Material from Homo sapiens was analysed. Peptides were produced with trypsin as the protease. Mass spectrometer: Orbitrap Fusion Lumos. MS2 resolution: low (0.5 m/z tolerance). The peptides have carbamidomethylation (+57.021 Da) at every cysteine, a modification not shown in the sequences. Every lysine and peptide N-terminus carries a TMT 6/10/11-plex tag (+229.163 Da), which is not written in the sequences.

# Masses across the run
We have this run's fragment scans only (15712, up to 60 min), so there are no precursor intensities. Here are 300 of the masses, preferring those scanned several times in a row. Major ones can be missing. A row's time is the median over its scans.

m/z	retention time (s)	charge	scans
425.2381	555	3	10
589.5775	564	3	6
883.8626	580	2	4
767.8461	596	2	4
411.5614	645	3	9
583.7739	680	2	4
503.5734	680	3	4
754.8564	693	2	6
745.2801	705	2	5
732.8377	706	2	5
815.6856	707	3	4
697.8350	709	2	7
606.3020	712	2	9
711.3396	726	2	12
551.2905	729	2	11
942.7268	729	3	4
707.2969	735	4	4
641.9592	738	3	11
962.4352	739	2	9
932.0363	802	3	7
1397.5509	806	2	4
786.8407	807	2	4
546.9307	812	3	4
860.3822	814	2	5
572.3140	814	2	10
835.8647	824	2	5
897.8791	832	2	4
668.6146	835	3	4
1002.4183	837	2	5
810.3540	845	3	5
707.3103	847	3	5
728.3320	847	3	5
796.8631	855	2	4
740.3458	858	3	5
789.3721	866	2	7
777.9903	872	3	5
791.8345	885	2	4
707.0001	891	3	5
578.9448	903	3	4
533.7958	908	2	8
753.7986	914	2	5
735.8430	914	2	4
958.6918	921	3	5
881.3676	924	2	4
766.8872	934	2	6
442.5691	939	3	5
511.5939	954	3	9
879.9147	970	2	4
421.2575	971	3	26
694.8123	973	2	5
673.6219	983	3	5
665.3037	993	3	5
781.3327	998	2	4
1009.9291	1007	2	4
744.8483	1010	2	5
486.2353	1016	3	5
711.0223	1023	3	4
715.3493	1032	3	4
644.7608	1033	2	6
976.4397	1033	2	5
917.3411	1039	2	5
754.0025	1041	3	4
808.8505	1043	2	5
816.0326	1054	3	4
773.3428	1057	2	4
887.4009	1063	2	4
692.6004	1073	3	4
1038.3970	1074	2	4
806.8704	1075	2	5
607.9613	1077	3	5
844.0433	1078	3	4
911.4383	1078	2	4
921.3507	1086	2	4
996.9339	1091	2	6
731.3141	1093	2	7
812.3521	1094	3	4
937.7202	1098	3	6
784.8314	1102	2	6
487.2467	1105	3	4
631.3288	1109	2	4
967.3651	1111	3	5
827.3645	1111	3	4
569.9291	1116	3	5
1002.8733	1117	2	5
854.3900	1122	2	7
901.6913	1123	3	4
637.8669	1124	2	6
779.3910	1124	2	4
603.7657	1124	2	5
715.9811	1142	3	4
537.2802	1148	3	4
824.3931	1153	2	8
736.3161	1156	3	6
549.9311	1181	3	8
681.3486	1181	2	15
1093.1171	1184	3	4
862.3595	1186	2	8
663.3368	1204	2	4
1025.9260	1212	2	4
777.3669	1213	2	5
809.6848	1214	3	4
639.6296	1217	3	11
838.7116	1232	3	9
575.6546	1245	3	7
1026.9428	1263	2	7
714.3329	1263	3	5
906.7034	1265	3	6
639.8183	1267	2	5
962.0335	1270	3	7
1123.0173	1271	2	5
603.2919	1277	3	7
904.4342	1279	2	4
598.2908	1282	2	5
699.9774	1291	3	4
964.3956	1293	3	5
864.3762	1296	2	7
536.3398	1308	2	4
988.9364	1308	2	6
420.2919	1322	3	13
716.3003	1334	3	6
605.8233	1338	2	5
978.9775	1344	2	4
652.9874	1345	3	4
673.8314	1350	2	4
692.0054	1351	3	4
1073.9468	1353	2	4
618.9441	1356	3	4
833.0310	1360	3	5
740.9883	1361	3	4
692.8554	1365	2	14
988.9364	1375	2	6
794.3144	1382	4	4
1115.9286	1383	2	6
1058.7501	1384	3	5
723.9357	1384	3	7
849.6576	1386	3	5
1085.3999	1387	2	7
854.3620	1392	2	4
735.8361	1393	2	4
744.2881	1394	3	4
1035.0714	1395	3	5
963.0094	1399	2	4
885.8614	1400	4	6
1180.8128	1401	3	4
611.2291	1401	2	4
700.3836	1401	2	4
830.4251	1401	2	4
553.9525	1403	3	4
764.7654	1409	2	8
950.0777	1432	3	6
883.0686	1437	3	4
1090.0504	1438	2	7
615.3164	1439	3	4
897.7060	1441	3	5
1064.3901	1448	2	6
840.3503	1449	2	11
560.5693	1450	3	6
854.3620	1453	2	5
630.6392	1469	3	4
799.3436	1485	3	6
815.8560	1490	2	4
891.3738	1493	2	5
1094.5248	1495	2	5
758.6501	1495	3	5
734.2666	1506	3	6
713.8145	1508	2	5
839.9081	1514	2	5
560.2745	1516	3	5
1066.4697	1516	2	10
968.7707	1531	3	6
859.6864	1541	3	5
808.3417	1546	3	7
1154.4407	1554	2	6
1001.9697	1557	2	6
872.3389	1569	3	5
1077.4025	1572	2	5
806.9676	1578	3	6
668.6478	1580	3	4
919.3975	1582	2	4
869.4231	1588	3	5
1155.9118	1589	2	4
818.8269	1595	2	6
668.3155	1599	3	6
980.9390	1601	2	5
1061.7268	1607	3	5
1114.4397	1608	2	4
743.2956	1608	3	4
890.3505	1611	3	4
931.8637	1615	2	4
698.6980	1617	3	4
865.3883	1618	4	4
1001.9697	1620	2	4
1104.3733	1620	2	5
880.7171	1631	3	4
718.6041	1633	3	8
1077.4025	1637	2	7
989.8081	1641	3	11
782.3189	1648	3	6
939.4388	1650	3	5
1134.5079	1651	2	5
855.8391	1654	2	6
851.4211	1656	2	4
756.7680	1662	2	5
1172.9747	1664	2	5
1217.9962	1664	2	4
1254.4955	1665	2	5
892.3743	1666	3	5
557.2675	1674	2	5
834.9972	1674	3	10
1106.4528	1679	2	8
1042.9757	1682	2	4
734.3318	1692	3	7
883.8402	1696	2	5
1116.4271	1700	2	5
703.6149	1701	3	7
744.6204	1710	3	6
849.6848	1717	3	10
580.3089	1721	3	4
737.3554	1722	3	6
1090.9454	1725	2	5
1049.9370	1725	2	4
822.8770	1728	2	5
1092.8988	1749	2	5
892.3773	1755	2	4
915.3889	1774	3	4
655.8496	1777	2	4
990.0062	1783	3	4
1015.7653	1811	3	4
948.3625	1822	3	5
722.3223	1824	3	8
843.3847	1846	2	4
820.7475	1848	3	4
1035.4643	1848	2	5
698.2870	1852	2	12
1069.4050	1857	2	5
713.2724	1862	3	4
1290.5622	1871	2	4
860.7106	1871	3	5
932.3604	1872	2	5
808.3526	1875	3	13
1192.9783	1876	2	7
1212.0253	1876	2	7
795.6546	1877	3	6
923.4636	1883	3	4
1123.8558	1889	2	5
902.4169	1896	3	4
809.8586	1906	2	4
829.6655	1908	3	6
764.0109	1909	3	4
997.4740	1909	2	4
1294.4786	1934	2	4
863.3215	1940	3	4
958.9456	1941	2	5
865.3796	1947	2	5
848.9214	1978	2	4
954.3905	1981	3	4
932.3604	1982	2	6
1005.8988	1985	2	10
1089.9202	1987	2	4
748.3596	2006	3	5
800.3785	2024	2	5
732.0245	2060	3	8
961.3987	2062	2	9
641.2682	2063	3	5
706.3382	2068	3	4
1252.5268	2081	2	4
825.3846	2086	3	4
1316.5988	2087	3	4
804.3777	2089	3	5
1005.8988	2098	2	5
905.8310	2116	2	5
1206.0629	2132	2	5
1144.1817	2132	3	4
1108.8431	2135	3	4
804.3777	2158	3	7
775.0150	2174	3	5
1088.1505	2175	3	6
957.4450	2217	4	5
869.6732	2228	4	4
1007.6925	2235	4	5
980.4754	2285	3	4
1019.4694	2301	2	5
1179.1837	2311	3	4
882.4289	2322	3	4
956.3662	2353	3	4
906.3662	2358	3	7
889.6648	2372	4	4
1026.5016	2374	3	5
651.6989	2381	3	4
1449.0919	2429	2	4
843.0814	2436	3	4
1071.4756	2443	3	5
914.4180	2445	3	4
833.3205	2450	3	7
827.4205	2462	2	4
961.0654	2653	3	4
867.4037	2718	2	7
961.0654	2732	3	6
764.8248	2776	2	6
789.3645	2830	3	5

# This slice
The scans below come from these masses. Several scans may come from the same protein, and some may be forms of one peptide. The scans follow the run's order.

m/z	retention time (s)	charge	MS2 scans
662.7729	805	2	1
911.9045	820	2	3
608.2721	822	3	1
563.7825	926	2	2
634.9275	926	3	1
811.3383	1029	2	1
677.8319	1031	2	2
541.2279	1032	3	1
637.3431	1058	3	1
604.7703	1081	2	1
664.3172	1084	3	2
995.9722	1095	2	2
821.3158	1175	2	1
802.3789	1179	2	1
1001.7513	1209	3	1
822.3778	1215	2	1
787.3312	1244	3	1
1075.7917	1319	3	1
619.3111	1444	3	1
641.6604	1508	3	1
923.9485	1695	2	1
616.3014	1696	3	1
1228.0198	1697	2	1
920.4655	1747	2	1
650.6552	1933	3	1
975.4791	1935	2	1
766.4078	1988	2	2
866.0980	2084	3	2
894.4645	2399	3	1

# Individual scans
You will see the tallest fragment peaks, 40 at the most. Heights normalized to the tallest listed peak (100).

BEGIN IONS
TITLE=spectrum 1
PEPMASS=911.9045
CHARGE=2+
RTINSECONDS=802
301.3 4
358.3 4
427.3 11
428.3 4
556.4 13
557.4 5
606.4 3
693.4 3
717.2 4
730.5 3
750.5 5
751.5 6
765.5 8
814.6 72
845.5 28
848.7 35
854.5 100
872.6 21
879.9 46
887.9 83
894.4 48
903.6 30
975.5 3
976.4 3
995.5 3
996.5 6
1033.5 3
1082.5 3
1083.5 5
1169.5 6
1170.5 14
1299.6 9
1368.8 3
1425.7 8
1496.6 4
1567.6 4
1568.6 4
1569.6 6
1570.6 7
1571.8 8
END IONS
Peaks accounted for: y6 606.4, y7 693.4, y8 750.5, y11 995.5, y12 1082.5, y13 1169.5, b1 301.3, b3-H3PO4 427.3, b4-H3PO4 556.4, b6-H3PO4 730.5, b9-H3PO4 975.5, b3-H3PO4 isotope 428.3, b4-H3PO4 isotope 557.4
Likeliest peptide: AGS[Phospho]ESSSSAGSSGSLSR [85%]; anything else [15%]
From: cAMP-regulated phosphoprotein 21 (ARPP21, Q9UBL0)

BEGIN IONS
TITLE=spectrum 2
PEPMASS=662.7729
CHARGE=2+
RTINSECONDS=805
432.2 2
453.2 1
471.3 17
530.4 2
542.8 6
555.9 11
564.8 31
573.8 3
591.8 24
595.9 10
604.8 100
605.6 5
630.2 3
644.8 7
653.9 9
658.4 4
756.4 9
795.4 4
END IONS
Peaks accounted for: y4 530.4, y6 756.4, b5 795.4, y4-H3PO4 432.2, y6-H3PO4 658.4, b3-H3PO4 471.3, p-H2O^2 653.9
Likeliest peptide: ATS[Phospho]PESTS[Phospho]R [40%]; ATS[Phospho]PES[Phospho]TSR [30%]; ATS[Phospho]PEST[Phospho]SR [10%]; anything else [20%]
The site of the modification is ambiguous.
From: Formin-binding protein 4 (FNBP4, Q8N3X1)

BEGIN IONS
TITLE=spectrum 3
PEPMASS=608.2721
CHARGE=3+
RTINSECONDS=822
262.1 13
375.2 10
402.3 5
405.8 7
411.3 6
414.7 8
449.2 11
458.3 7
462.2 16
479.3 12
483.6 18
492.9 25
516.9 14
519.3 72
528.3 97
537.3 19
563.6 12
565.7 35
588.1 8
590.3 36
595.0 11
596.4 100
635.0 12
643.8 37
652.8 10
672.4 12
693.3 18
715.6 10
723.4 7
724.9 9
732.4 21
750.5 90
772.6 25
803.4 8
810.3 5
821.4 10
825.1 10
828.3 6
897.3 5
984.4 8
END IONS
Peaks accounted for: y2 262.1, y3 375.2, y4 462.2, y5 519.3, y7 693.3, y8 750.5, y9 821.4, y9^2 411.3, b6 828.3, b6^2 414.7, b7^2 458.3, b9^2 537.3, b10^2 565.7, b12^2 652.8, b16^2 825.1, y9-H2O 803.4, y9-H2O^2 402.3, b5-H2O 723.4, b6-H2O 810.3, b7-H2O 897.3, b8-H2O 984.4, b8-H2O^2 492.9, b9-H2O^2 528.3, b10-H3PO4^2 516.9, b12-H2O^2 643.8, b13-H2O^2 672.4, b15-H3PO4^2 732.4
Likeliest peptide: AGS[Phospho]ESSSSAGSSGSLSR [75%]; AGSES[Phospho]SSSAGSSGSLSR [15%]; AGSESS[Phospho]SSAGSSGSLSR [5%]
The site of the modification is ambiguous.
From: cAMP-regulated phosphoprotein 21 (ARPP21, Q9UBL0)

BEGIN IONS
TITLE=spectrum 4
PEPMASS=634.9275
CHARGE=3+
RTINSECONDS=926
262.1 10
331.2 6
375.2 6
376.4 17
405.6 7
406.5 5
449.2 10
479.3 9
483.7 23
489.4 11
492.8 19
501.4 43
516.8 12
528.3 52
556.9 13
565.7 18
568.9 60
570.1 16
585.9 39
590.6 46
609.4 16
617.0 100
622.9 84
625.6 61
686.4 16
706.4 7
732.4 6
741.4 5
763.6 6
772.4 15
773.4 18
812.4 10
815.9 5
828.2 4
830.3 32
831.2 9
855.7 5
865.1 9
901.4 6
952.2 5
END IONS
Peaks accounted for: y2 262.1, y3 375.2, y6 686.4, y8 830.3, y9 901.4, y13^2 625.6, b5 741.4, b10^2 565.7, b11^2 609.4, b16^2 865.1, y5-H3PO4 501.4, y8-H3PO4 732.4, y11-H3PO4^2 489.4, b8-H2O^2 492.8, b9-H2O^2 528.3, b10-H3PO4^2 516.8, b10-H2O^2 556.9, b15-H3PO4^2 772.4, b16-H3PO4^2 815.9, y7 or y15^2 773.4, b15-H2O^2 or y8-H2O 812.4, y8 isotope 831.2
Likeliest peptide: AGS[Phospho]ESSSSAGSSGS[Phospho]LSR [30%]; AGSES[Phospho]SSSAGSSGS[Phospho]LSR [15%]; AGSESS[Phospho]SSAGSSGS[Phospho]LSR [15%]; AGS[Phospho]ESSSSAGSS[Phospho]GSLSR [10%]; anything else [30%]
The site of the modification is ambiguous.
From: cAMP-regulated phosphoprotein 21 (ARPP21, Q9UBL0), if the peptide is right

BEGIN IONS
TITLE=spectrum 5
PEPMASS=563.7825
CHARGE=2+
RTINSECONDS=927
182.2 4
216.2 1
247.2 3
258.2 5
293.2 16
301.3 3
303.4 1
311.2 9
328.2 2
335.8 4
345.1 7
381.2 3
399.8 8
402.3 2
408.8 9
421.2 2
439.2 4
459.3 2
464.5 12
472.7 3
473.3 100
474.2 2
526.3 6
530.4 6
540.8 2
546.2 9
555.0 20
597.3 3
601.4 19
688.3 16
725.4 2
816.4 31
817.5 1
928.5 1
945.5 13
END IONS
Peaks accounted for: y1 182.2, y2 311.2, y3 439.2, y4 526.3, y5 597.3, b1 301.3, b2 402.3, b3 530.4, b4 601.4, b5 688.3, b6 816.4, b7 945.5, y2-H2O 293.2, y3-H2O 421.2, b7-NH3 928.5, p-H2O^2 555.0, b6 isotope 817.5
Likeliest peptide: ATQASQEY [99%]
From: Histone H2AX (H2AX, P16104)

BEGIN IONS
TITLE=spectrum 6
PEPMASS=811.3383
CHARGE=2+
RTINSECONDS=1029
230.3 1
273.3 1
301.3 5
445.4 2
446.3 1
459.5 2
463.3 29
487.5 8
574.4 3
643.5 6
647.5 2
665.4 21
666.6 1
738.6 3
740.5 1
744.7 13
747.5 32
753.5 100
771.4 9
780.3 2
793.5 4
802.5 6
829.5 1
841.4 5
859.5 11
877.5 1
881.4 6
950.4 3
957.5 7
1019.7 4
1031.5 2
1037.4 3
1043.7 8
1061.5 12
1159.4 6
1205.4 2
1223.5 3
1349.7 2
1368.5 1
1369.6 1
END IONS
Peaks accounted for: y4 463.3, y6 665.4, y8 881.4, b1 301.3, b2 487.5, b3 574.4, b6 957.5, b8 1159.4, y9-H3PO4 950.4, y10-H3PO4 1037.4, y11-H3PO4 1223.5, b4-H3PO4 643.5, b6-H3PO4 859.5, b8-H3PO4 1061.5, b11-H3PO4 1349.7, a1 273.3, p-H2O^2 802.5, y6 isotope 666.6
Likeliest peptide: AWSS[Phospho]TDSDSSNR [95%]
From: cAMP-regulated phosphoprotein 21 (ARPP21, Q9UBL0)

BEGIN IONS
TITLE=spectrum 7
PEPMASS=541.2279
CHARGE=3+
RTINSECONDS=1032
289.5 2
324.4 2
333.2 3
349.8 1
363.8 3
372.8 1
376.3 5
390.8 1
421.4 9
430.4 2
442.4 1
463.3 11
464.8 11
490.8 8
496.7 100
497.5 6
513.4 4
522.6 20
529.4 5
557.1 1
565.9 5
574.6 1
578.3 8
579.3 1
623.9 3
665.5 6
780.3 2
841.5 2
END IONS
Peaks accounted for: y3 376.3, y4 463.3, y5 578.3, y6 665.5, y6^2 333.2, y7 780.3, b7^2 522.6, b9^2 623.9, y5 isotope 579.3
Likeliest peptide: AWSS[Phospho]TDSDSSNR [45%]; AWS[Phospho]STDSDSSNR [35%]; AWSST[Phospho]DSDSSNR [10%]
The site of the modification is ambiguous.
From: cAMP-regulated phosphoprotein 21 (ARPP21, Q9UBL0)

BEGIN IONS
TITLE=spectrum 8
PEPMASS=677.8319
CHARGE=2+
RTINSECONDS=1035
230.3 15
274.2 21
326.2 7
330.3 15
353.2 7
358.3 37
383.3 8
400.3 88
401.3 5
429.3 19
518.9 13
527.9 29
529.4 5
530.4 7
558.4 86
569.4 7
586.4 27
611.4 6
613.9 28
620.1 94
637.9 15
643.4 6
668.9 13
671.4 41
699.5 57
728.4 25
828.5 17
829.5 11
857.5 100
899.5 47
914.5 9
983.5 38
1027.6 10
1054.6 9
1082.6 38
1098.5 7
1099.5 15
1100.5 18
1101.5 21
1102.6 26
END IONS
Peaks accounted for: y2 274.2, b1 358.3, b2 429.3, b3 558.4, b4 671.4, b5 728.4, b6 857.5, b7 914.5, y4-H3PO4 400.3, y5-H3PO4 529.4, y6-H3PO4 586.4, y7-H3PO4 699.5, y8-H3PO4 828.5, y9-H3PO4 899.5, b8-H3PO4 983.5, b9-H3PO4 1082.6, a1 330.3, a3 530.4, a4 643.4, p-H2O^2 668.9, y8-H3PO4 isotope 829.5
Likeliest peptide: QAEIGEGS[Phospho]VR [99%]
From: MAP kinase-activating death domain protein (MADD, Q8WXG6)

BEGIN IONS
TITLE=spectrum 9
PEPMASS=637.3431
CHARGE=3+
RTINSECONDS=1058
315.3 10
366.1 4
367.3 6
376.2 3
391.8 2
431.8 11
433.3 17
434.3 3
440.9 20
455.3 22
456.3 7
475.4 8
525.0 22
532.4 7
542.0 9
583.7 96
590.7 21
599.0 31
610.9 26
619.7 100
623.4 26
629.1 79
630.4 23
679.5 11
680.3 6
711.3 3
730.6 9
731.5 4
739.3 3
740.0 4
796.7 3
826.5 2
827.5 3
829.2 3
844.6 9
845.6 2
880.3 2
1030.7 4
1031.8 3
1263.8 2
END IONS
Peaks accounted for: y2 433.3, y3 532.4, y4 629.1, y4^2 315.3, y5^2 366.1, y6 844.6, y8 1030.7, y11^2 679.5, b5 880.3, b5^2 440.9, b8^2 590.7, b11^2 739.3, y6-H2O 826.5, y6-NH3 827.5, b2-H3PO4 455.3, b5-H3PO4^2 391.8, b5-H2O^2 431.8, b6-H2O^2 475.4, b7-H2O^2 525.0, b8-H3PO4^2 542.0, b9-H2O 1263.8, y5 or b11-H2O^2 730.6, y2 isotope 434.3, b2-H3PO4 isotope 456.3, y6 isotope 845.6, y8 isotope 1031.8
Likeliest peptide: RS[Phospho]PTESVNTPVGK [95%]; RSPT[Phospho]ESVNTPVGK [5%]
The site of the modification is ambiguous.
From: MAP kinase-activating death domain protein (MADD, Q8WXG6)

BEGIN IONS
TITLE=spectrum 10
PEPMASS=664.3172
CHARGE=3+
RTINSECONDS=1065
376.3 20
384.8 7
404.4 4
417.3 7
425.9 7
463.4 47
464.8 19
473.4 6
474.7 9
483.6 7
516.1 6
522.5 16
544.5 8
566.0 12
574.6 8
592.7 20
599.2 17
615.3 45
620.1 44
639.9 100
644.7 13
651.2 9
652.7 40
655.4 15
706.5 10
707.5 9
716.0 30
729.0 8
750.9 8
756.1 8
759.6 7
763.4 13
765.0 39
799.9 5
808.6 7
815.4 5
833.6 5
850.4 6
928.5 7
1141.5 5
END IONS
Peaks accounted for: y1 376.3, y2 463.4, y3 592.7, y4 706.5, y5 763.4, y6 850.4, y6^2 425.9, b9 1141.5, b10^2 615.3, b13^2 765.0, y6-NH3 833.6, b7-H3PO4 815.4, b8-H3PO4 928.5, b8-H3PO4^2 464.8, b9-H3PO4^2 522.5, b10-H3PO4^2 566.0, b13-H3PO4^2 716.0, b13-H2O^2 756.1, b14-H3PO4^2 759.6, y9-H2O^2 or y3-H2O 574.6
Likeliest peptide: SS[Phospho]PSTGSLDSGNESK [40%]; SSPS[Phospho]TGSLDSGNESK [25%]; S[Phospho]SPSTGSLDSGNESK [10%]; SSPSTGS[Phospho]LDSGNESK [10%]
The site of the modification is ambiguous.
From: Arf-GAP with coiled-coil, ANK repeat and PH domain-containing protein 2 (ACAP2, Q15057)

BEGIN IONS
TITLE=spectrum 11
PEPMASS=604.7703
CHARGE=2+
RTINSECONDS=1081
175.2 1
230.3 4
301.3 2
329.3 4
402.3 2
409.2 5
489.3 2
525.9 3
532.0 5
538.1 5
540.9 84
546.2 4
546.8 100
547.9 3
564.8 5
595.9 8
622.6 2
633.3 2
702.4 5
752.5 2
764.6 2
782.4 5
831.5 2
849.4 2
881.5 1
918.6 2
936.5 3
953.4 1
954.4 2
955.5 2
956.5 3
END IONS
Peaks accounted for: y1 175.2, y3 409.2, b1 329.3, b2 489.3, b3 546.2, b4 633.3, b6-H3PO4 849.4, b7-H3PO4 936.5, a1 301.3, p-H2O^2 595.9
Likeliest peptide: VCGSS[Phospho]FSR [85%]; anything else [15%]
From: Vasoactive intestinal polypeptide receptor 2 (VIPR2, P41587)

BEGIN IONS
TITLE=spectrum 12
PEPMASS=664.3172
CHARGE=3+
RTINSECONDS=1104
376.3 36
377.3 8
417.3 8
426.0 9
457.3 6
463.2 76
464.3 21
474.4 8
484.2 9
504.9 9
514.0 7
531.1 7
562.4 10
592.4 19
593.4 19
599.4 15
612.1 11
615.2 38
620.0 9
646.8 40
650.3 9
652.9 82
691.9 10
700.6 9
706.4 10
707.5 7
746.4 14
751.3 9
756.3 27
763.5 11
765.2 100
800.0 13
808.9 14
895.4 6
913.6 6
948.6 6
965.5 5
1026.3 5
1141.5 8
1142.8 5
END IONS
Peaks accounted for: y1 376.3, y2 463.2, y3 592.4, y4 706.4, y5 763.5, y6^2 426.0, y7 965.5, y10^2 612.1, b2 484.2, b7^2 457.3, b8^2 514.0, b9 1141.5, b10^2 615.2, b12^2 700.6, b13^2 765.2, y5-NH3 746.4, y7-NH3 948.6, y7-H2O^2 474.4, b4-H2O 650.3, b5-H2O 751.3, b7-H2O 895.4, b8-H2O^2 504.9, b9-H2O^2 562.4, y1 isotope 377.3, y2 isotope 464.3
Likeliest peptide: SS[Phospho]PSTGSLDSGNESK [75%]; S[Phospho]SPSTGSLDSGNESK [15%]; SSPS[Phospho]TGSLDSGNESK [5%]
The site of the modification is ambiguous.
From: Arf-GAP with coiled-coil, ANK repeat and PH domain-containing protein 2 (ACAP2, Q15057)

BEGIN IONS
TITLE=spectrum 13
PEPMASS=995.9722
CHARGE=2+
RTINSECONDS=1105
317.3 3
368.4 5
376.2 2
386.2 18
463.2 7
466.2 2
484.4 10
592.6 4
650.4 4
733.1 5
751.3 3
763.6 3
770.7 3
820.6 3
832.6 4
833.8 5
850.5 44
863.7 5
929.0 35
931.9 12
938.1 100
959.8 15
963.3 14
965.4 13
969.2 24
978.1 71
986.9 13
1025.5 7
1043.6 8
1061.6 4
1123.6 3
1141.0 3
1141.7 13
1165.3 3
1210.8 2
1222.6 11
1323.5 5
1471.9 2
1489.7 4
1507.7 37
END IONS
Peaks accounted for: y1 376.2, y2 463.2, y5 763.6, y6 850.5, y7 965.4, y10 1222.6, y11 1323.5, y13 1507.7, b1 317.3, b2 484.4, b9 1141.7, y6-H2O 832.6, y8-NH3 1061.6, y13-H2O 1489.7, b2-H3PO4 386.2, b2-H2O 466.2, b4-H2O 650.4, b5-H2O 751.3, b9-H3PO4 1043.6, b9-H2O 1123.6, p-H2O^2 986.9
Likeliest peptide: SS[Phospho]PSTGSLDSGNESK [95%]
From: Arf-GAP with coiled-coil, ANK repeat and PH domain-containing protein 2 (ACAP2, Q15057)

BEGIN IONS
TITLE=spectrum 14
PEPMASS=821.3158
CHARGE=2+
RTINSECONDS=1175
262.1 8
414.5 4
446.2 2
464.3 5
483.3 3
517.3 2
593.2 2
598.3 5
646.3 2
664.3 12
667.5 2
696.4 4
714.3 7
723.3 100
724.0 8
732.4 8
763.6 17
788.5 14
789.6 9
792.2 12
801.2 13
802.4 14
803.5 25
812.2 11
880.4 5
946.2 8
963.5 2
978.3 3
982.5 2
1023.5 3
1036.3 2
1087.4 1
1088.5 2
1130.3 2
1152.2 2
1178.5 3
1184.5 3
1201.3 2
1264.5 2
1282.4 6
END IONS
Peaks accounted for: y2 262.1, y4 464.3, y5 593.2, y6 664.3, y8 946.2, b2 414.5, b4 696.4, b6 978.3, b8 1178.5, y6-H2O 646.3, y9-H3PO4 963.5, y10-H3PO4 1130.3, y11-H3PO4 1201.3, b3-H3PO4 483.3, b4-H3PO4 598.3, b6-H3PO4 880.4, p-H2O^2 812.2
Likeliest peptide: LAS[Phospho]DS[Phospho]DAESDSR [99%]
From: MAP kinase-activating death domain protein (MADD, Q8WXG6)

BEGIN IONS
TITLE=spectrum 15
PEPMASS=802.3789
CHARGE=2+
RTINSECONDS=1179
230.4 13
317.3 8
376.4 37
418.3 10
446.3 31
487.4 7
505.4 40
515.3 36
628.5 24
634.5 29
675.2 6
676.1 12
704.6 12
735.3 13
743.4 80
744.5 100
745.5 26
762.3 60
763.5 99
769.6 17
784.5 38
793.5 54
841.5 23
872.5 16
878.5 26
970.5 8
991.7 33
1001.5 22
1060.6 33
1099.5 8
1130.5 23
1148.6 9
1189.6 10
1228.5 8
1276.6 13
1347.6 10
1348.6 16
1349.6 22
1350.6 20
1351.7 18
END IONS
Peaks accounted for: y1 376.4, y2 505.4, y3 634.5, y4 763.5, y5 878.5, y6 991.7, b1 317.3, b2 446.3, b5 841.5, b6 970.5, b7 1099.5, b8 1228.5, y7-H3PO4 1060.6, y8-H3PO4 1189.6, b3-H3PO4 515.3, b4-H3PO4 628.5, b5-H3PO4 743.4, b6-H3PO4 872.5, b7-H3PO4 1001.5, b8-H3PO4 1130.5, a2 418.3, p-H2O^2 793.5
Likeliest peptide: SES[Phospho]LDEEEK [99%]
From: cAMP-regulated phosphoprotein 21 (ARPP21, Q9UBL0)

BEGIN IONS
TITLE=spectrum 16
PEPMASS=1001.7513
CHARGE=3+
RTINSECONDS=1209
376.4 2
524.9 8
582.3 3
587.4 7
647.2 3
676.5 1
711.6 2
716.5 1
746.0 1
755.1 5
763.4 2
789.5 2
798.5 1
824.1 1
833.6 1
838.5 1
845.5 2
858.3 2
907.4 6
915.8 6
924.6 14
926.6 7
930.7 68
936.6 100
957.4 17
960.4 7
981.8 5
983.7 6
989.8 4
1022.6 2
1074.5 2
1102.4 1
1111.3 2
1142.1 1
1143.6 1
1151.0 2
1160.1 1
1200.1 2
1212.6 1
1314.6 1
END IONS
Peaks accounted for: y5 763.4, y7^2 524.9, y9^2 647.2, y11^2 755.1, b3 587.4, b5 845.5, b6 960.4, b7 1074.5, y12-H3PO4^2 789.5
Likeliest peptide: ELDEEDNSS[Phospho]S[Phospho]SEEDRESTAQK [25%]; ELDEEDNS[Phospho]SS[Phospho]SEEDRESTAQK [20%]; ELDEEDNSS[Phospho]SS[Phospho]EEDRESTAQK [15%]; ELDEEDNS[Phospho]SSS[Phospho]EEDRESTAQK [15%]; anything else [25%]
The site of the modification is ambiguous.
From: Formin-binding protein 4 (FNBP4, Q8N3X1), if the peptide is right

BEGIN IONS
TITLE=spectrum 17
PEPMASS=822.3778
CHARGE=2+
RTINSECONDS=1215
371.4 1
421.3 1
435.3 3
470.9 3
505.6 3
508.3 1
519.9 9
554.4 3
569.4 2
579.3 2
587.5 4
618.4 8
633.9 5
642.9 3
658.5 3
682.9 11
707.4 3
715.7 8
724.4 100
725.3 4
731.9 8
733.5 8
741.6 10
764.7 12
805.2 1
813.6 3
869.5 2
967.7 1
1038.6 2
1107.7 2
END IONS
Peaks accounted for: b1 587.5, b2 658.5, b4 967.7, b5 1038.6, b5^2 519.9, y4-H3PO4 508.3, y5-H3PO4 579.3, y6-H3PO4 707.4, b3-H3PO4 741.6, b4-H3PO4 869.5, b4-H3PO4^2 435.3, b5-H3PO4^2 470.9, b6-H3PO4 1107.7, b6-H3PO4^2 554.4, b7-H3PO4^2 618.4, b8-H3PO4^2 682.9, p-H2O^2 813.6
Likeliest peptide: KAT[Phospho]QAS[Phospho]QEY [99%]
From: Histone H2AX (H2AX, P16104)

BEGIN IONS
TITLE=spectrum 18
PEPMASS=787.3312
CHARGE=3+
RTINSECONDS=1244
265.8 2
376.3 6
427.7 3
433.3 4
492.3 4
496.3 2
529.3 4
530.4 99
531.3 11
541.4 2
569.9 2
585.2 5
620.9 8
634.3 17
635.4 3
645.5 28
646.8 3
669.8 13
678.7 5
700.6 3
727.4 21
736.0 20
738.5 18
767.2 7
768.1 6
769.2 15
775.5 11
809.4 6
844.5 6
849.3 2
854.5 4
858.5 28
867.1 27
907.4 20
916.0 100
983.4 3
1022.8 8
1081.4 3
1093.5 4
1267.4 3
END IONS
Peaks accounted for: y1 376.3, y2 433.3, y3 530.4, y3^2 265.8, y4 645.5, y6 907.4, y8 1093.5, b2 496.3, b6 1081.4, b7^2 569.9, b8 1267.4, b8^2 634.3, b9^2 669.8, b10^2 727.4, b12^2 858.5, b13^2 916.0, y5-NH3 775.5, b5-H3PO4 854.5, b5-H3PO4^2 427.7, b6-H3PO4 983.4, b6-H3PO4^2 492.3, b8-H3PO4^2 585.2, b9-H3PO4^2 620.9, b10-H3PO4^2 678.7, b11-H3PO4^2 736.0, b12-H3PO4^2 809.4, b13-H3PO4^2 867.1, y3 isotope 531.3
Likeliest peptide: EHCDT[Phospho]EGEADDFDPGK [99%]
From: Bromodomain-containing protein 9 (BRD9, Q9H8M2)

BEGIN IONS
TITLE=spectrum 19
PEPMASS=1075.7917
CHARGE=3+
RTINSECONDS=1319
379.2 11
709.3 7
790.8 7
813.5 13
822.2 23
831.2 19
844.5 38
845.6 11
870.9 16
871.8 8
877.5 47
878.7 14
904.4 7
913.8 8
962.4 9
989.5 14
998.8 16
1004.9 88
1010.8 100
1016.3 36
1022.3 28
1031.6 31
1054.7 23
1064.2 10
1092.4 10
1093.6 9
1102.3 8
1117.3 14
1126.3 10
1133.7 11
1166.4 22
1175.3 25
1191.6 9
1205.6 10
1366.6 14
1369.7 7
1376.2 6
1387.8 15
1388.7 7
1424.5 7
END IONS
Peaks accounted for: y3 379.2, y6 709.3, y8 877.5, y10 1092.4, y11 1205.6, y15^2 870.9, y22^2 1191.6, b6 844.5, b17^2 1010.8, b20^2 1175.3, b24^2 1366.6, b25^2 1424.5, y14-H2O^2 813.5, b13-H3PO4 1387.8, b16-H3PO4^2 904.4, b17-H3PO4^2 962.4, b19-H2O^2 1102.3, b20-H3PO4^2 1126.3, y14^2 or y15-H3PO4^2 822.2, b6 isotope 845.6, y8 isotope 878.7, y10 isotope 1093.6, b13-H3PO4 isotope 1388.7
Likeliest peptide: ALEEGDGSVSGSS[Phospho]PRS[Phospho]DISQPASQDGM[Oxidation]R [30%]; ALEEGDGS[Phospho]VSGSS[Phospho]PRSDISQPASQDGM[Oxidation]R [15%]; ALEEGDGS[Phospho]VSGSSPRS[Phospho]DISQPASQDGM[Oxidation]R [10%]; ALEEGDGSVS[Phospho]GSS[Phospho]PRSDISQPASQDGM[Oxidation]R [5%]; anything else [40%]
The site of the modification is ambiguous.
From: Formin-binding protein 4 (FNBP4, Q8N3X1), if the peptide is right

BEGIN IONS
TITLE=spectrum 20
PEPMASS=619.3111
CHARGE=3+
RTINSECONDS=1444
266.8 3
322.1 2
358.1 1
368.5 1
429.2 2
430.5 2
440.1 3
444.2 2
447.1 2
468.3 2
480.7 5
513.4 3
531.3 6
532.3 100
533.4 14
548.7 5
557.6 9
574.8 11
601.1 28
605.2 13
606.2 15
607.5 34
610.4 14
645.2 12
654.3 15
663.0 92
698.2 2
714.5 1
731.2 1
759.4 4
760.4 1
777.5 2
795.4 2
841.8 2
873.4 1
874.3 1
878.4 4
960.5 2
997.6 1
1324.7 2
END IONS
Peaks accounted for: y2 322.1, y4 532.3, y4^2 266.8, y5 645.2, y6 759.4, y7 873.4, y8 960.5, y8^2 480.7, y9^2 531.3, y10^2 574.8, b2 444.2, b5 795.4, b9^2 606.2, b10 1324.7, b10^2 663.0, b3-H3PO4 513.4, b4-H3PO4 610.4, b5-H2O 777.5, b6-H2O 878.4, b9-H3PO4^2 557.6, b10-H2O^2 or b10-NH3^2 654.3, y4 isotope 533.4, y6 isotope 760.4
Likeliest peptide: TIS[Phospho]PSTSNNIPLM[Oxidation]R [98%]
From: Serine/threonine-protein kinase D3 (PRKD3, O94806) (or a close relative)

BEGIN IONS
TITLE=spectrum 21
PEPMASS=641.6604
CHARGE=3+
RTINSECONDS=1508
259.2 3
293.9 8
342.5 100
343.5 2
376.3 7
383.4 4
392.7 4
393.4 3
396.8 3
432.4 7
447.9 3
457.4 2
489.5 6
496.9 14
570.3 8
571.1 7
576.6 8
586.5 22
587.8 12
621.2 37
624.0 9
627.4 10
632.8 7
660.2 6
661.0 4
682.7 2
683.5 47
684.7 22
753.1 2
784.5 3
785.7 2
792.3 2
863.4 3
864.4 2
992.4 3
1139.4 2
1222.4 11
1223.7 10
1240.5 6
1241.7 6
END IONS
Peaks accounted for: y1 376.3, y2 489.5, y3 586.5, y3^2 293.9, y4 683.5, y4^2 342.5, y5 784.5, b4 792.3, b4^2 396.8, b5 863.4, b5^2 432.4, b6 992.4, b6^2 496.9, b7^2 570.3, b8 1240.5, b8^2 621.2, y6-H2O^2 457.4, b5-H3PO4^2 383.4, b6-H3PO4^2 447.9, y4 isotope 684.7, b5 isotope 864.4
Likeliest peptide: HS[Phospho]EEAEFTPPLK [99%]
From: DNA-directed RNA polymerase I subunit RPA43 (POLR1F, Q3B726)

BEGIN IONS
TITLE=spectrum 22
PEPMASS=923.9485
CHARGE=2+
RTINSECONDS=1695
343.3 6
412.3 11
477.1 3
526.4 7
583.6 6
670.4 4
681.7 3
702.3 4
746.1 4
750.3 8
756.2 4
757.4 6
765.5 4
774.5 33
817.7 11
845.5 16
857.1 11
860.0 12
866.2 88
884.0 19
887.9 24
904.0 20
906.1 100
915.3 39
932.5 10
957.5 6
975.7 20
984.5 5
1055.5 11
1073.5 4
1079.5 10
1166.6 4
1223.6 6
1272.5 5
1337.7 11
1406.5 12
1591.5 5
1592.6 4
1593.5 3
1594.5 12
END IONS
Peaks accounted for: y4 477.1, y7 774.5, y8 845.5, y9 932.5, y10 1079.5, y11 1166.6, y12 1223.6, y13 1337.7, b1 343.3, b8 1073.5, y7-NH3 757.4, b2-H3PO4 412.3, b3-H3PO4 526.4, b5-H3PO4 670.4, b5-H2O 750.3, b7-H2O 984.5, b8-H2O 1055.5, p-H2O^2 915.3
Likeliest peptide: LS[Phospho]NGSFSAPSLTNSR [99%]
From: Serine/threonine-protein kinase D3 (PRKD3, O94806)

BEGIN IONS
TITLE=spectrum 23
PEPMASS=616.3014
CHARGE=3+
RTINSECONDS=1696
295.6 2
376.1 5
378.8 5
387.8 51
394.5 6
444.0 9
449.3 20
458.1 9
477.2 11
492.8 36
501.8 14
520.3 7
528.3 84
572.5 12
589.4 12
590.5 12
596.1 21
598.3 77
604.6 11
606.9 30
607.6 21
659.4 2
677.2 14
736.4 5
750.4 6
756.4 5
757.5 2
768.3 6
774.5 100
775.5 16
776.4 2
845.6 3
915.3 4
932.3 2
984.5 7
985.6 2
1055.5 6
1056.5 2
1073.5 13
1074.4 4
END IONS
The same neutral mass as scan 22, at another charge and at about the same time. Recurring here: that scan's b8, y4, y7, y8 and y9.
Peaks accounted for: y3 376.1, y4 477.2, y5^2 295.6, y7 774.5, y7^2 387.8, y8 845.6, y9 932.3, b5 768.3, b6 915.3, b7^2 501.8, b8 1073.5, b12^2 736.4, y6-H2O 659.4, y7-H2O 756.4, y7-H2O^2 378.8, b5-H2O 750.4, b7-H2O^2 492.8, b8-H2O 1055.5, b8-H2O^2 528.3, y7-H2O isotope 757.5, y7 isotope 775.5, b8 isotope 1074.4
Likeliest peptide: LS[Phospho]NGSFSAPSLTNSR [75%]; LSNGS[Phospho]FSAPSLTNSR [25%]
The site of the modification is ambiguous.
From: Serine/threonine-protein kinase D3 (PRKD3, O94806)

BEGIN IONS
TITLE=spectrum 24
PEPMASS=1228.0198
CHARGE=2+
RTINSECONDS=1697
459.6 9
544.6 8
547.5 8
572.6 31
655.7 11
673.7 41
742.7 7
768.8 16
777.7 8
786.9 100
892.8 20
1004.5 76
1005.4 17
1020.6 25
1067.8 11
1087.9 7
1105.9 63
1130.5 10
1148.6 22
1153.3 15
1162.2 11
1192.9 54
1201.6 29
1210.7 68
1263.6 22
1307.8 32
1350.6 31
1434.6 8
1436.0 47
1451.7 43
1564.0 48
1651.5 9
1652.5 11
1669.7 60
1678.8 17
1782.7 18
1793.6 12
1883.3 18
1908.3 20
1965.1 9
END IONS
Peaks accounted for: y5 547.5, y7 777.7, y9 1020.6, b9 1436.0, b11 1678.8, b12 1793.6, b10-H3PO4 1451.7
Likeliest peptide: LVFDNCET[Phospho]FNEDDSDIGR [90%]
From: Bromodomain adjacent to zinc finger domain protein 2B (BAZ2B, Q9UIF8)

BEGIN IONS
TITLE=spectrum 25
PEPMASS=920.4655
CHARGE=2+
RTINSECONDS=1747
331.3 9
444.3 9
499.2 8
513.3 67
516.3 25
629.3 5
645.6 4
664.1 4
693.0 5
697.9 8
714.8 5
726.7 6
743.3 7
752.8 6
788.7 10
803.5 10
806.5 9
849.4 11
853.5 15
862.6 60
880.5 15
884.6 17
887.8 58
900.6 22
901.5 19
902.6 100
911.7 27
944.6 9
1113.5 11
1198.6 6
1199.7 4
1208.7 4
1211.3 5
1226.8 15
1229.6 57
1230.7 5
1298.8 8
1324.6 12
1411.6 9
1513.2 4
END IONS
Relative to scan 20, the neutral mass is about 16.00 Da lighter. The peaks in common include scan 20's b2 and b10. Moved by the same mass: scan 20's y4 to 516.3, y5 to 629.3, y6 to 743.3, y8 to 944.6.
Peaks accounted for: y4 516.3, y5 629.3, y6 743.3, y8 944.6, y11 1229.6, b1 331.3, b2 444.3, b10 1324.6, y4-NH3 499.2, y12-H3PO4 1298.8, y13-H3PO4 1411.6, b3-H3PO4 513.3, b9-H3PO4 1113.5, b10-H3PO4 1226.8, p-H2O^2 911.7, y11 isotope 1230.7
Likeliest peptide: TIS[Phospho]PSTSNNIPLMR [98%]
From: Serine/threonine-protein kinase D3 (PRKD3, O94806) (or a close relative)

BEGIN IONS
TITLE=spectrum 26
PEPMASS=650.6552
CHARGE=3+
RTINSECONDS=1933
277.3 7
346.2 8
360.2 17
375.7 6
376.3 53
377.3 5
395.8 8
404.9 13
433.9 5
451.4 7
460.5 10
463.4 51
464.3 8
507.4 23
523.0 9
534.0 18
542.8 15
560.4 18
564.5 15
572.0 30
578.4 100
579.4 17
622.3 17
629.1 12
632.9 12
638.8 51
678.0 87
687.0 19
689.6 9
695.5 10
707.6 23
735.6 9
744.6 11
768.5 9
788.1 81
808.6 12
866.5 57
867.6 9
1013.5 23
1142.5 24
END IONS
Peaks accounted for: y1 376.3, y2 463.4, y3 578.4, y4 707.6, y5 808.6, y5^2 404.9, y7^2 542.8, b5 866.5, b5^2 433.9, b6 1013.5, b6^2 507.4, b7 1142.5, b7^2 572.0, b8^2 622.3, b9^2 687.0, b10^2 744.6, b11^2 788.1, y3-H2O 560.4, y5-H2O^2 395.8, y6-H2O^2 460.5, y7-H2O^2 534.0, b5-H3PO4 768.5, b7-H3PO4^2 523.0, b9-H2O^2 678.0, b10-H3PO4^2 695.5, b10-H2O^2 735.6, y1 isotope 377.3, y2 isotope 464.3, y3 isotope 579.4, b5 isotope 867.6
Likeliest peptide: QLS[Phospho]EVFETEDSK [99%]
From: Cell division cycle-associated protein 3 (CDCA3, Q99618)

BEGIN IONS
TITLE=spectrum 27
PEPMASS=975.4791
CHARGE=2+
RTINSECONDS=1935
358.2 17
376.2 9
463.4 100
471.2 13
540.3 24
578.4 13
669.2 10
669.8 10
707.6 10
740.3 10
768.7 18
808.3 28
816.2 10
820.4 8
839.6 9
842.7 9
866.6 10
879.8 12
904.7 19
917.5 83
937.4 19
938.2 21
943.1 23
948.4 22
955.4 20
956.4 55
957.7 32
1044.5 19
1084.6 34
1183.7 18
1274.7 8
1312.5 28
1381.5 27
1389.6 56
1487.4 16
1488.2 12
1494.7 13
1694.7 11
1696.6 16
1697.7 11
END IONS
The same neutral mass as scan 26, at another charge and at about the same time. Recurring here: scan 26's b5, y1, y2, y3, y4 and y5.
Peaks accounted for: y1 376.2, y2 463.4, y3 578.4, y4 707.6, y5 808.3, y6 937.4, y7 1084.6, y8 1183.7, y9 1312.5, y10^2 740.3, b1 358.2, b2 471.2, b5 866.6, b10 1487.4, y10-H3PO4 1381.5, y11-H3PO4 1494.7, b3-H3PO4 540.3, b4-H3PO4 669.2, b7-H3PO4 1044.5, b9-H3PO4 1274.7, b10-H3PO4 1389.6, b10 isotope 1488.2
Likeliest peptide: QLS[Phospho]EVFETEDSK [99%]
From: Cell division cycle-associated protein 3 (CDCA3, Q99618)

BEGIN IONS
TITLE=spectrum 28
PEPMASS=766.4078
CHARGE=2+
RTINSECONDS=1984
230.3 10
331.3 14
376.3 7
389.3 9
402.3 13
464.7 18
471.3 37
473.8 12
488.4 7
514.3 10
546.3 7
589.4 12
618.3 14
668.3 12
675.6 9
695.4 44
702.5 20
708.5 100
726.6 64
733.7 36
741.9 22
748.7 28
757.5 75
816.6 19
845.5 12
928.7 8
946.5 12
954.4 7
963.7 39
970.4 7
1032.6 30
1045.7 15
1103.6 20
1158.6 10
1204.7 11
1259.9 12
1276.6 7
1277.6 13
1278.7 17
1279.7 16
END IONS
Peaks accounted for: y3 389.3, y4 488.4, y5 589.4, y6 702.5, y8 816.6, y9 963.7, b1 331.3, b2 402.3, y10-H3PO4 1032.6, y11-H3PO4 1103.6, b3-H3PO4 471.3, b4-H3PO4 618.3, b5-H3PO4 675.6, b7-H3PO4 845.5, b9-H3PO4 1045.7, b10-H3PO4 1158.6, b11-H3PO4 1259.9, b8-H3PO4 or y9-NH3 946.5, p-H2O^2 757.5
Likeliest peptide: TAS[Phospho]FGGITVLTR [99%]
From: cAMP-regulated phosphoprotein 21 (ARPP21, Q9UBL0)

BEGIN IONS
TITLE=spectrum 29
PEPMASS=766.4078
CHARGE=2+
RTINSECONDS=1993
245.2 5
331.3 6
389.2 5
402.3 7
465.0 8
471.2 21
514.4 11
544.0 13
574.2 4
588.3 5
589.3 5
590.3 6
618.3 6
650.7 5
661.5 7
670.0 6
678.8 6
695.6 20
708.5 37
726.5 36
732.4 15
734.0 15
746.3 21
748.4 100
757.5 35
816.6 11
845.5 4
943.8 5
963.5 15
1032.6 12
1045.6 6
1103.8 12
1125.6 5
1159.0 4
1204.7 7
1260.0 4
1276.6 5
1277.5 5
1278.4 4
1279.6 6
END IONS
Same precursor as scan 28 and at about the same time. The peaks in common include that scan's b1, b2, y3, y5, y8 and y9.
Peaks accounted for: y3 389.2, y5 589.3, y8 816.6, y9 963.5, b1 331.3, b2 402.3, y10-H3PO4 1032.6, y11-H3PO4 1103.8, b3-H3PO4 471.2, b4-H3PO4 618.3, b6-H3PO4 732.4, b7-H3PO4 845.5, b9-H3PO4 1045.6, b9-H2O 1125.6, p-H2O^2 757.5
Likeliest peptide: TAS[Phospho]FGGITVLTR [99%]
From: cAMP-regulated phosphoprotein 21 (ARPP21, Q9UBL0)

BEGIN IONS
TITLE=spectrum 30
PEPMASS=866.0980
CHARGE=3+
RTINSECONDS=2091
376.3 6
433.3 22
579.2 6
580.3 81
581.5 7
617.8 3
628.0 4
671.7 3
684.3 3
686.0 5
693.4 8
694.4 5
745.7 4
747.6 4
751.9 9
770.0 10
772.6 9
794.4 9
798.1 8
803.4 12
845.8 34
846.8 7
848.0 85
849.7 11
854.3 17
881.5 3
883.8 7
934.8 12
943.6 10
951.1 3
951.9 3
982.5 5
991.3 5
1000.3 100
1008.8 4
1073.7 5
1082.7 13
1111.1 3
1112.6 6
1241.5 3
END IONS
Peaks accounted for: y1 376.3, y2 433.3, y3 580.3, y4 693.4, y5 794.4, y6 881.5, y7 982.5, y10^2 628.0, b8 1112.6, b9 1241.5, b12^2 772.6, b18^2 1082.7, b19^2 1111.1, b16-H2O^2 943.6, b17-H2O^2 1000.3, y3 isotope 581.5, y4 isotope 694.4
Likeliest peptide: GTLSDS[Phospho]EIETNSATSTIFGK [50%]; GTLS[Phospho]DSEIETNSATSTIFGK [35%]; GT[Phospho]LSDSEIETNSATSTIFGK [5%]
The site of the modification is ambiguous.
From: MAP kinase-activating death domain protein (MADD, Q8WXG6)

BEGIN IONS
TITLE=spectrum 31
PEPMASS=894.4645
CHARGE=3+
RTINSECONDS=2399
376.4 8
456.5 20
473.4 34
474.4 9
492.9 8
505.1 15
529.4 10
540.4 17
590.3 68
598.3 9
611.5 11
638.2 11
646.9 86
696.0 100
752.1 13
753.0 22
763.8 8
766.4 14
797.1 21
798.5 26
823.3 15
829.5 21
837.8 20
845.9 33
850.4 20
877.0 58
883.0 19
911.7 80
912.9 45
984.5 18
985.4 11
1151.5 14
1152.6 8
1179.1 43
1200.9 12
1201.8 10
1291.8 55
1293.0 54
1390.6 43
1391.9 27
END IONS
Peaks accounted for: y1 376.4, y2 473.4, y6 984.5, y6^2 492.9, y7 1151.5, y10 1390.6, y10^2 696.0, y13^2 837.8, b3 529.4, b6 798.5, b7 911.7, b7^2 456.5, b8^2 505.1, b9^2 540.4, b10^2 590.3, b11 1291.8, b14^2 766.4, y9-H3PO4^2 598.3, y14-H2O^2 877.0, b11^2 or y10-H3PO4^2 646.9, y2 isotope 474.4, b7 isotope 912.9, y6 isotope 985.4, y7 isotope 1152.6
Likeliest peptide: SVLPTAIPAVLPAAS[Phospho]PCSS[Phospho]PK [75%]; SVLPTAIPAVLPAAS[Phospho]PCS[Phospho]SPK [20%]
The site of the modification is ambiguous.
From: Serine/threonine-protein kinase D3 (PRKD3, O94806)

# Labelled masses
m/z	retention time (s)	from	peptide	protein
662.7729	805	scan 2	ATS[Phospho]PESTS[Phospho]R (site uncertain)	FNBP4
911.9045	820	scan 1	AGS[Phospho]ESSSSAGSSGSLSR	ARPP21
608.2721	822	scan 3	AGS[Phospho]ESSSSAGSSGSLSR (site uncertain)	ARPP21
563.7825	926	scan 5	ATQASQEY	H2AX
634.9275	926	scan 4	AGS[Phospho]ESSSSAGSSGS[Phospho]LSR (only a guess)	ARPP21, if the peptide is right
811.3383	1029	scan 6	AWSS[Phospho]TDSDSSNR	ARPP21
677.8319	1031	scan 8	QAEIGEGS[Phospho]VR	MADD
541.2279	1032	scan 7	AWSS[Phospho]TDSDSSNR (site uncertain)	ARPP21
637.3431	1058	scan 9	RS[Phospho]PTESVNTPVGK (site uncertain)	MADD
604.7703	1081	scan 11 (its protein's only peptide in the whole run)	VCGSS[Phospho]FSR	VIPR2 (rests on one peptide)
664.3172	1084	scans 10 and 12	SS[Phospho]PSTGSLDSGNESK (site uncertain)	ACAP2
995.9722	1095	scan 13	SS[Phospho]PSTGSLDSGNESK	ACAP2
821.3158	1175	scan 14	LAS[Phospho]DS[Phospho]DAESDSR	MADD
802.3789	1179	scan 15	SES[Phospho]LDEEEK	ARPP21
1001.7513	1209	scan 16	ELDEEDNSS[Phospho]S[Phospho]SEEDRESTAQK (only a guess)	FNBP4, if the peptide is right
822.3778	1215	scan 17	KAT[Phospho]QAS[Phospho]QEY	H2AX
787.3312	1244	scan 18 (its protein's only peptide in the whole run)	EHCDT[Phospho]EGEADDFDPGK	BRD9 (rests on one peptide)
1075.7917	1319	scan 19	ALEEGDGSVSGSS[Phospho]PRS[Phospho]DISQPASQDGM[Oxidation]R (only a guess)	FNBP4, if the peptide is right
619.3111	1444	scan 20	TIS[Phospho]PSTSNNIPLM[Oxidation]R	PRKD3 (or a close relative)
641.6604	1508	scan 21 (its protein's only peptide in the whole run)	HS[Phospho]EEAEFTPPLK	POLR1F (rests on one peptide)
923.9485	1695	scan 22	LS[Phospho]NGSFSAPSLTNSR	PRKD3
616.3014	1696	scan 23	LS[Phospho]NGSFSAPSLTNSR (site uncertain)	PRKD3
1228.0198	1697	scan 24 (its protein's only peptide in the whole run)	LVFDNCET[Phospho]FNEDDSDIGR	BAZ2B (rests on one peptide)
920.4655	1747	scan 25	TIS[Phospho]PSTSNNIPLMR	PRKD3 (or a close relative)
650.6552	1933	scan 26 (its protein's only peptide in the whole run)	QLS[Phospho]EVFETEDSK	CDCA3 (rests on one peptide)
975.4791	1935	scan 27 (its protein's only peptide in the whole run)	QLS[Phospho]EVFETEDSK	CDCA3 (rests on one peptide)
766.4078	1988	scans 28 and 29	TAS[Phospho]FGGITVLTR	ARPP21
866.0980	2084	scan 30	GTLSDS[Phospho]EIETNSATSTIFGK (site uncertain)	MADD
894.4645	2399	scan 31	SVLPTAIPAVLPAAS[Phospho]PCSS[Phospho]PK (site uncertain)	PRKD3

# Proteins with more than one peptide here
- Scans 1, 3, 6, 7, 15, 28 and 29: 4 peptides of cAMP-regulated phosphoprotein 21 (ARPP21, Q9UBL0). These scans cover residues 31-39, 361-372, 381-392 and 408-424 of its 812 residues. Scan 4 may belong here too.
- Scans 5 and 17: 2 peptides of Histone H2AX (H2AX, P16104). These scans cover residues 135-143 of its 143 residues.
- Scans 8, 9, 14 and 30: 4 peptides of MAP kinase-activating death domain protein (MADD, Q8WXG6). These scans cover residues 755-764, 816-827, 1058-1070 and 1236-1255 of its 1647 residues.
- Scans 20, 22, 23, 25 and 31: 3 peptides of Serine/threonine-protein kinase D3 (PRKD3, O94806). These scans cover residues 13-33, 40-54 and 389-402 of its 890 residues. 1 of the peptides could also come from a close relative.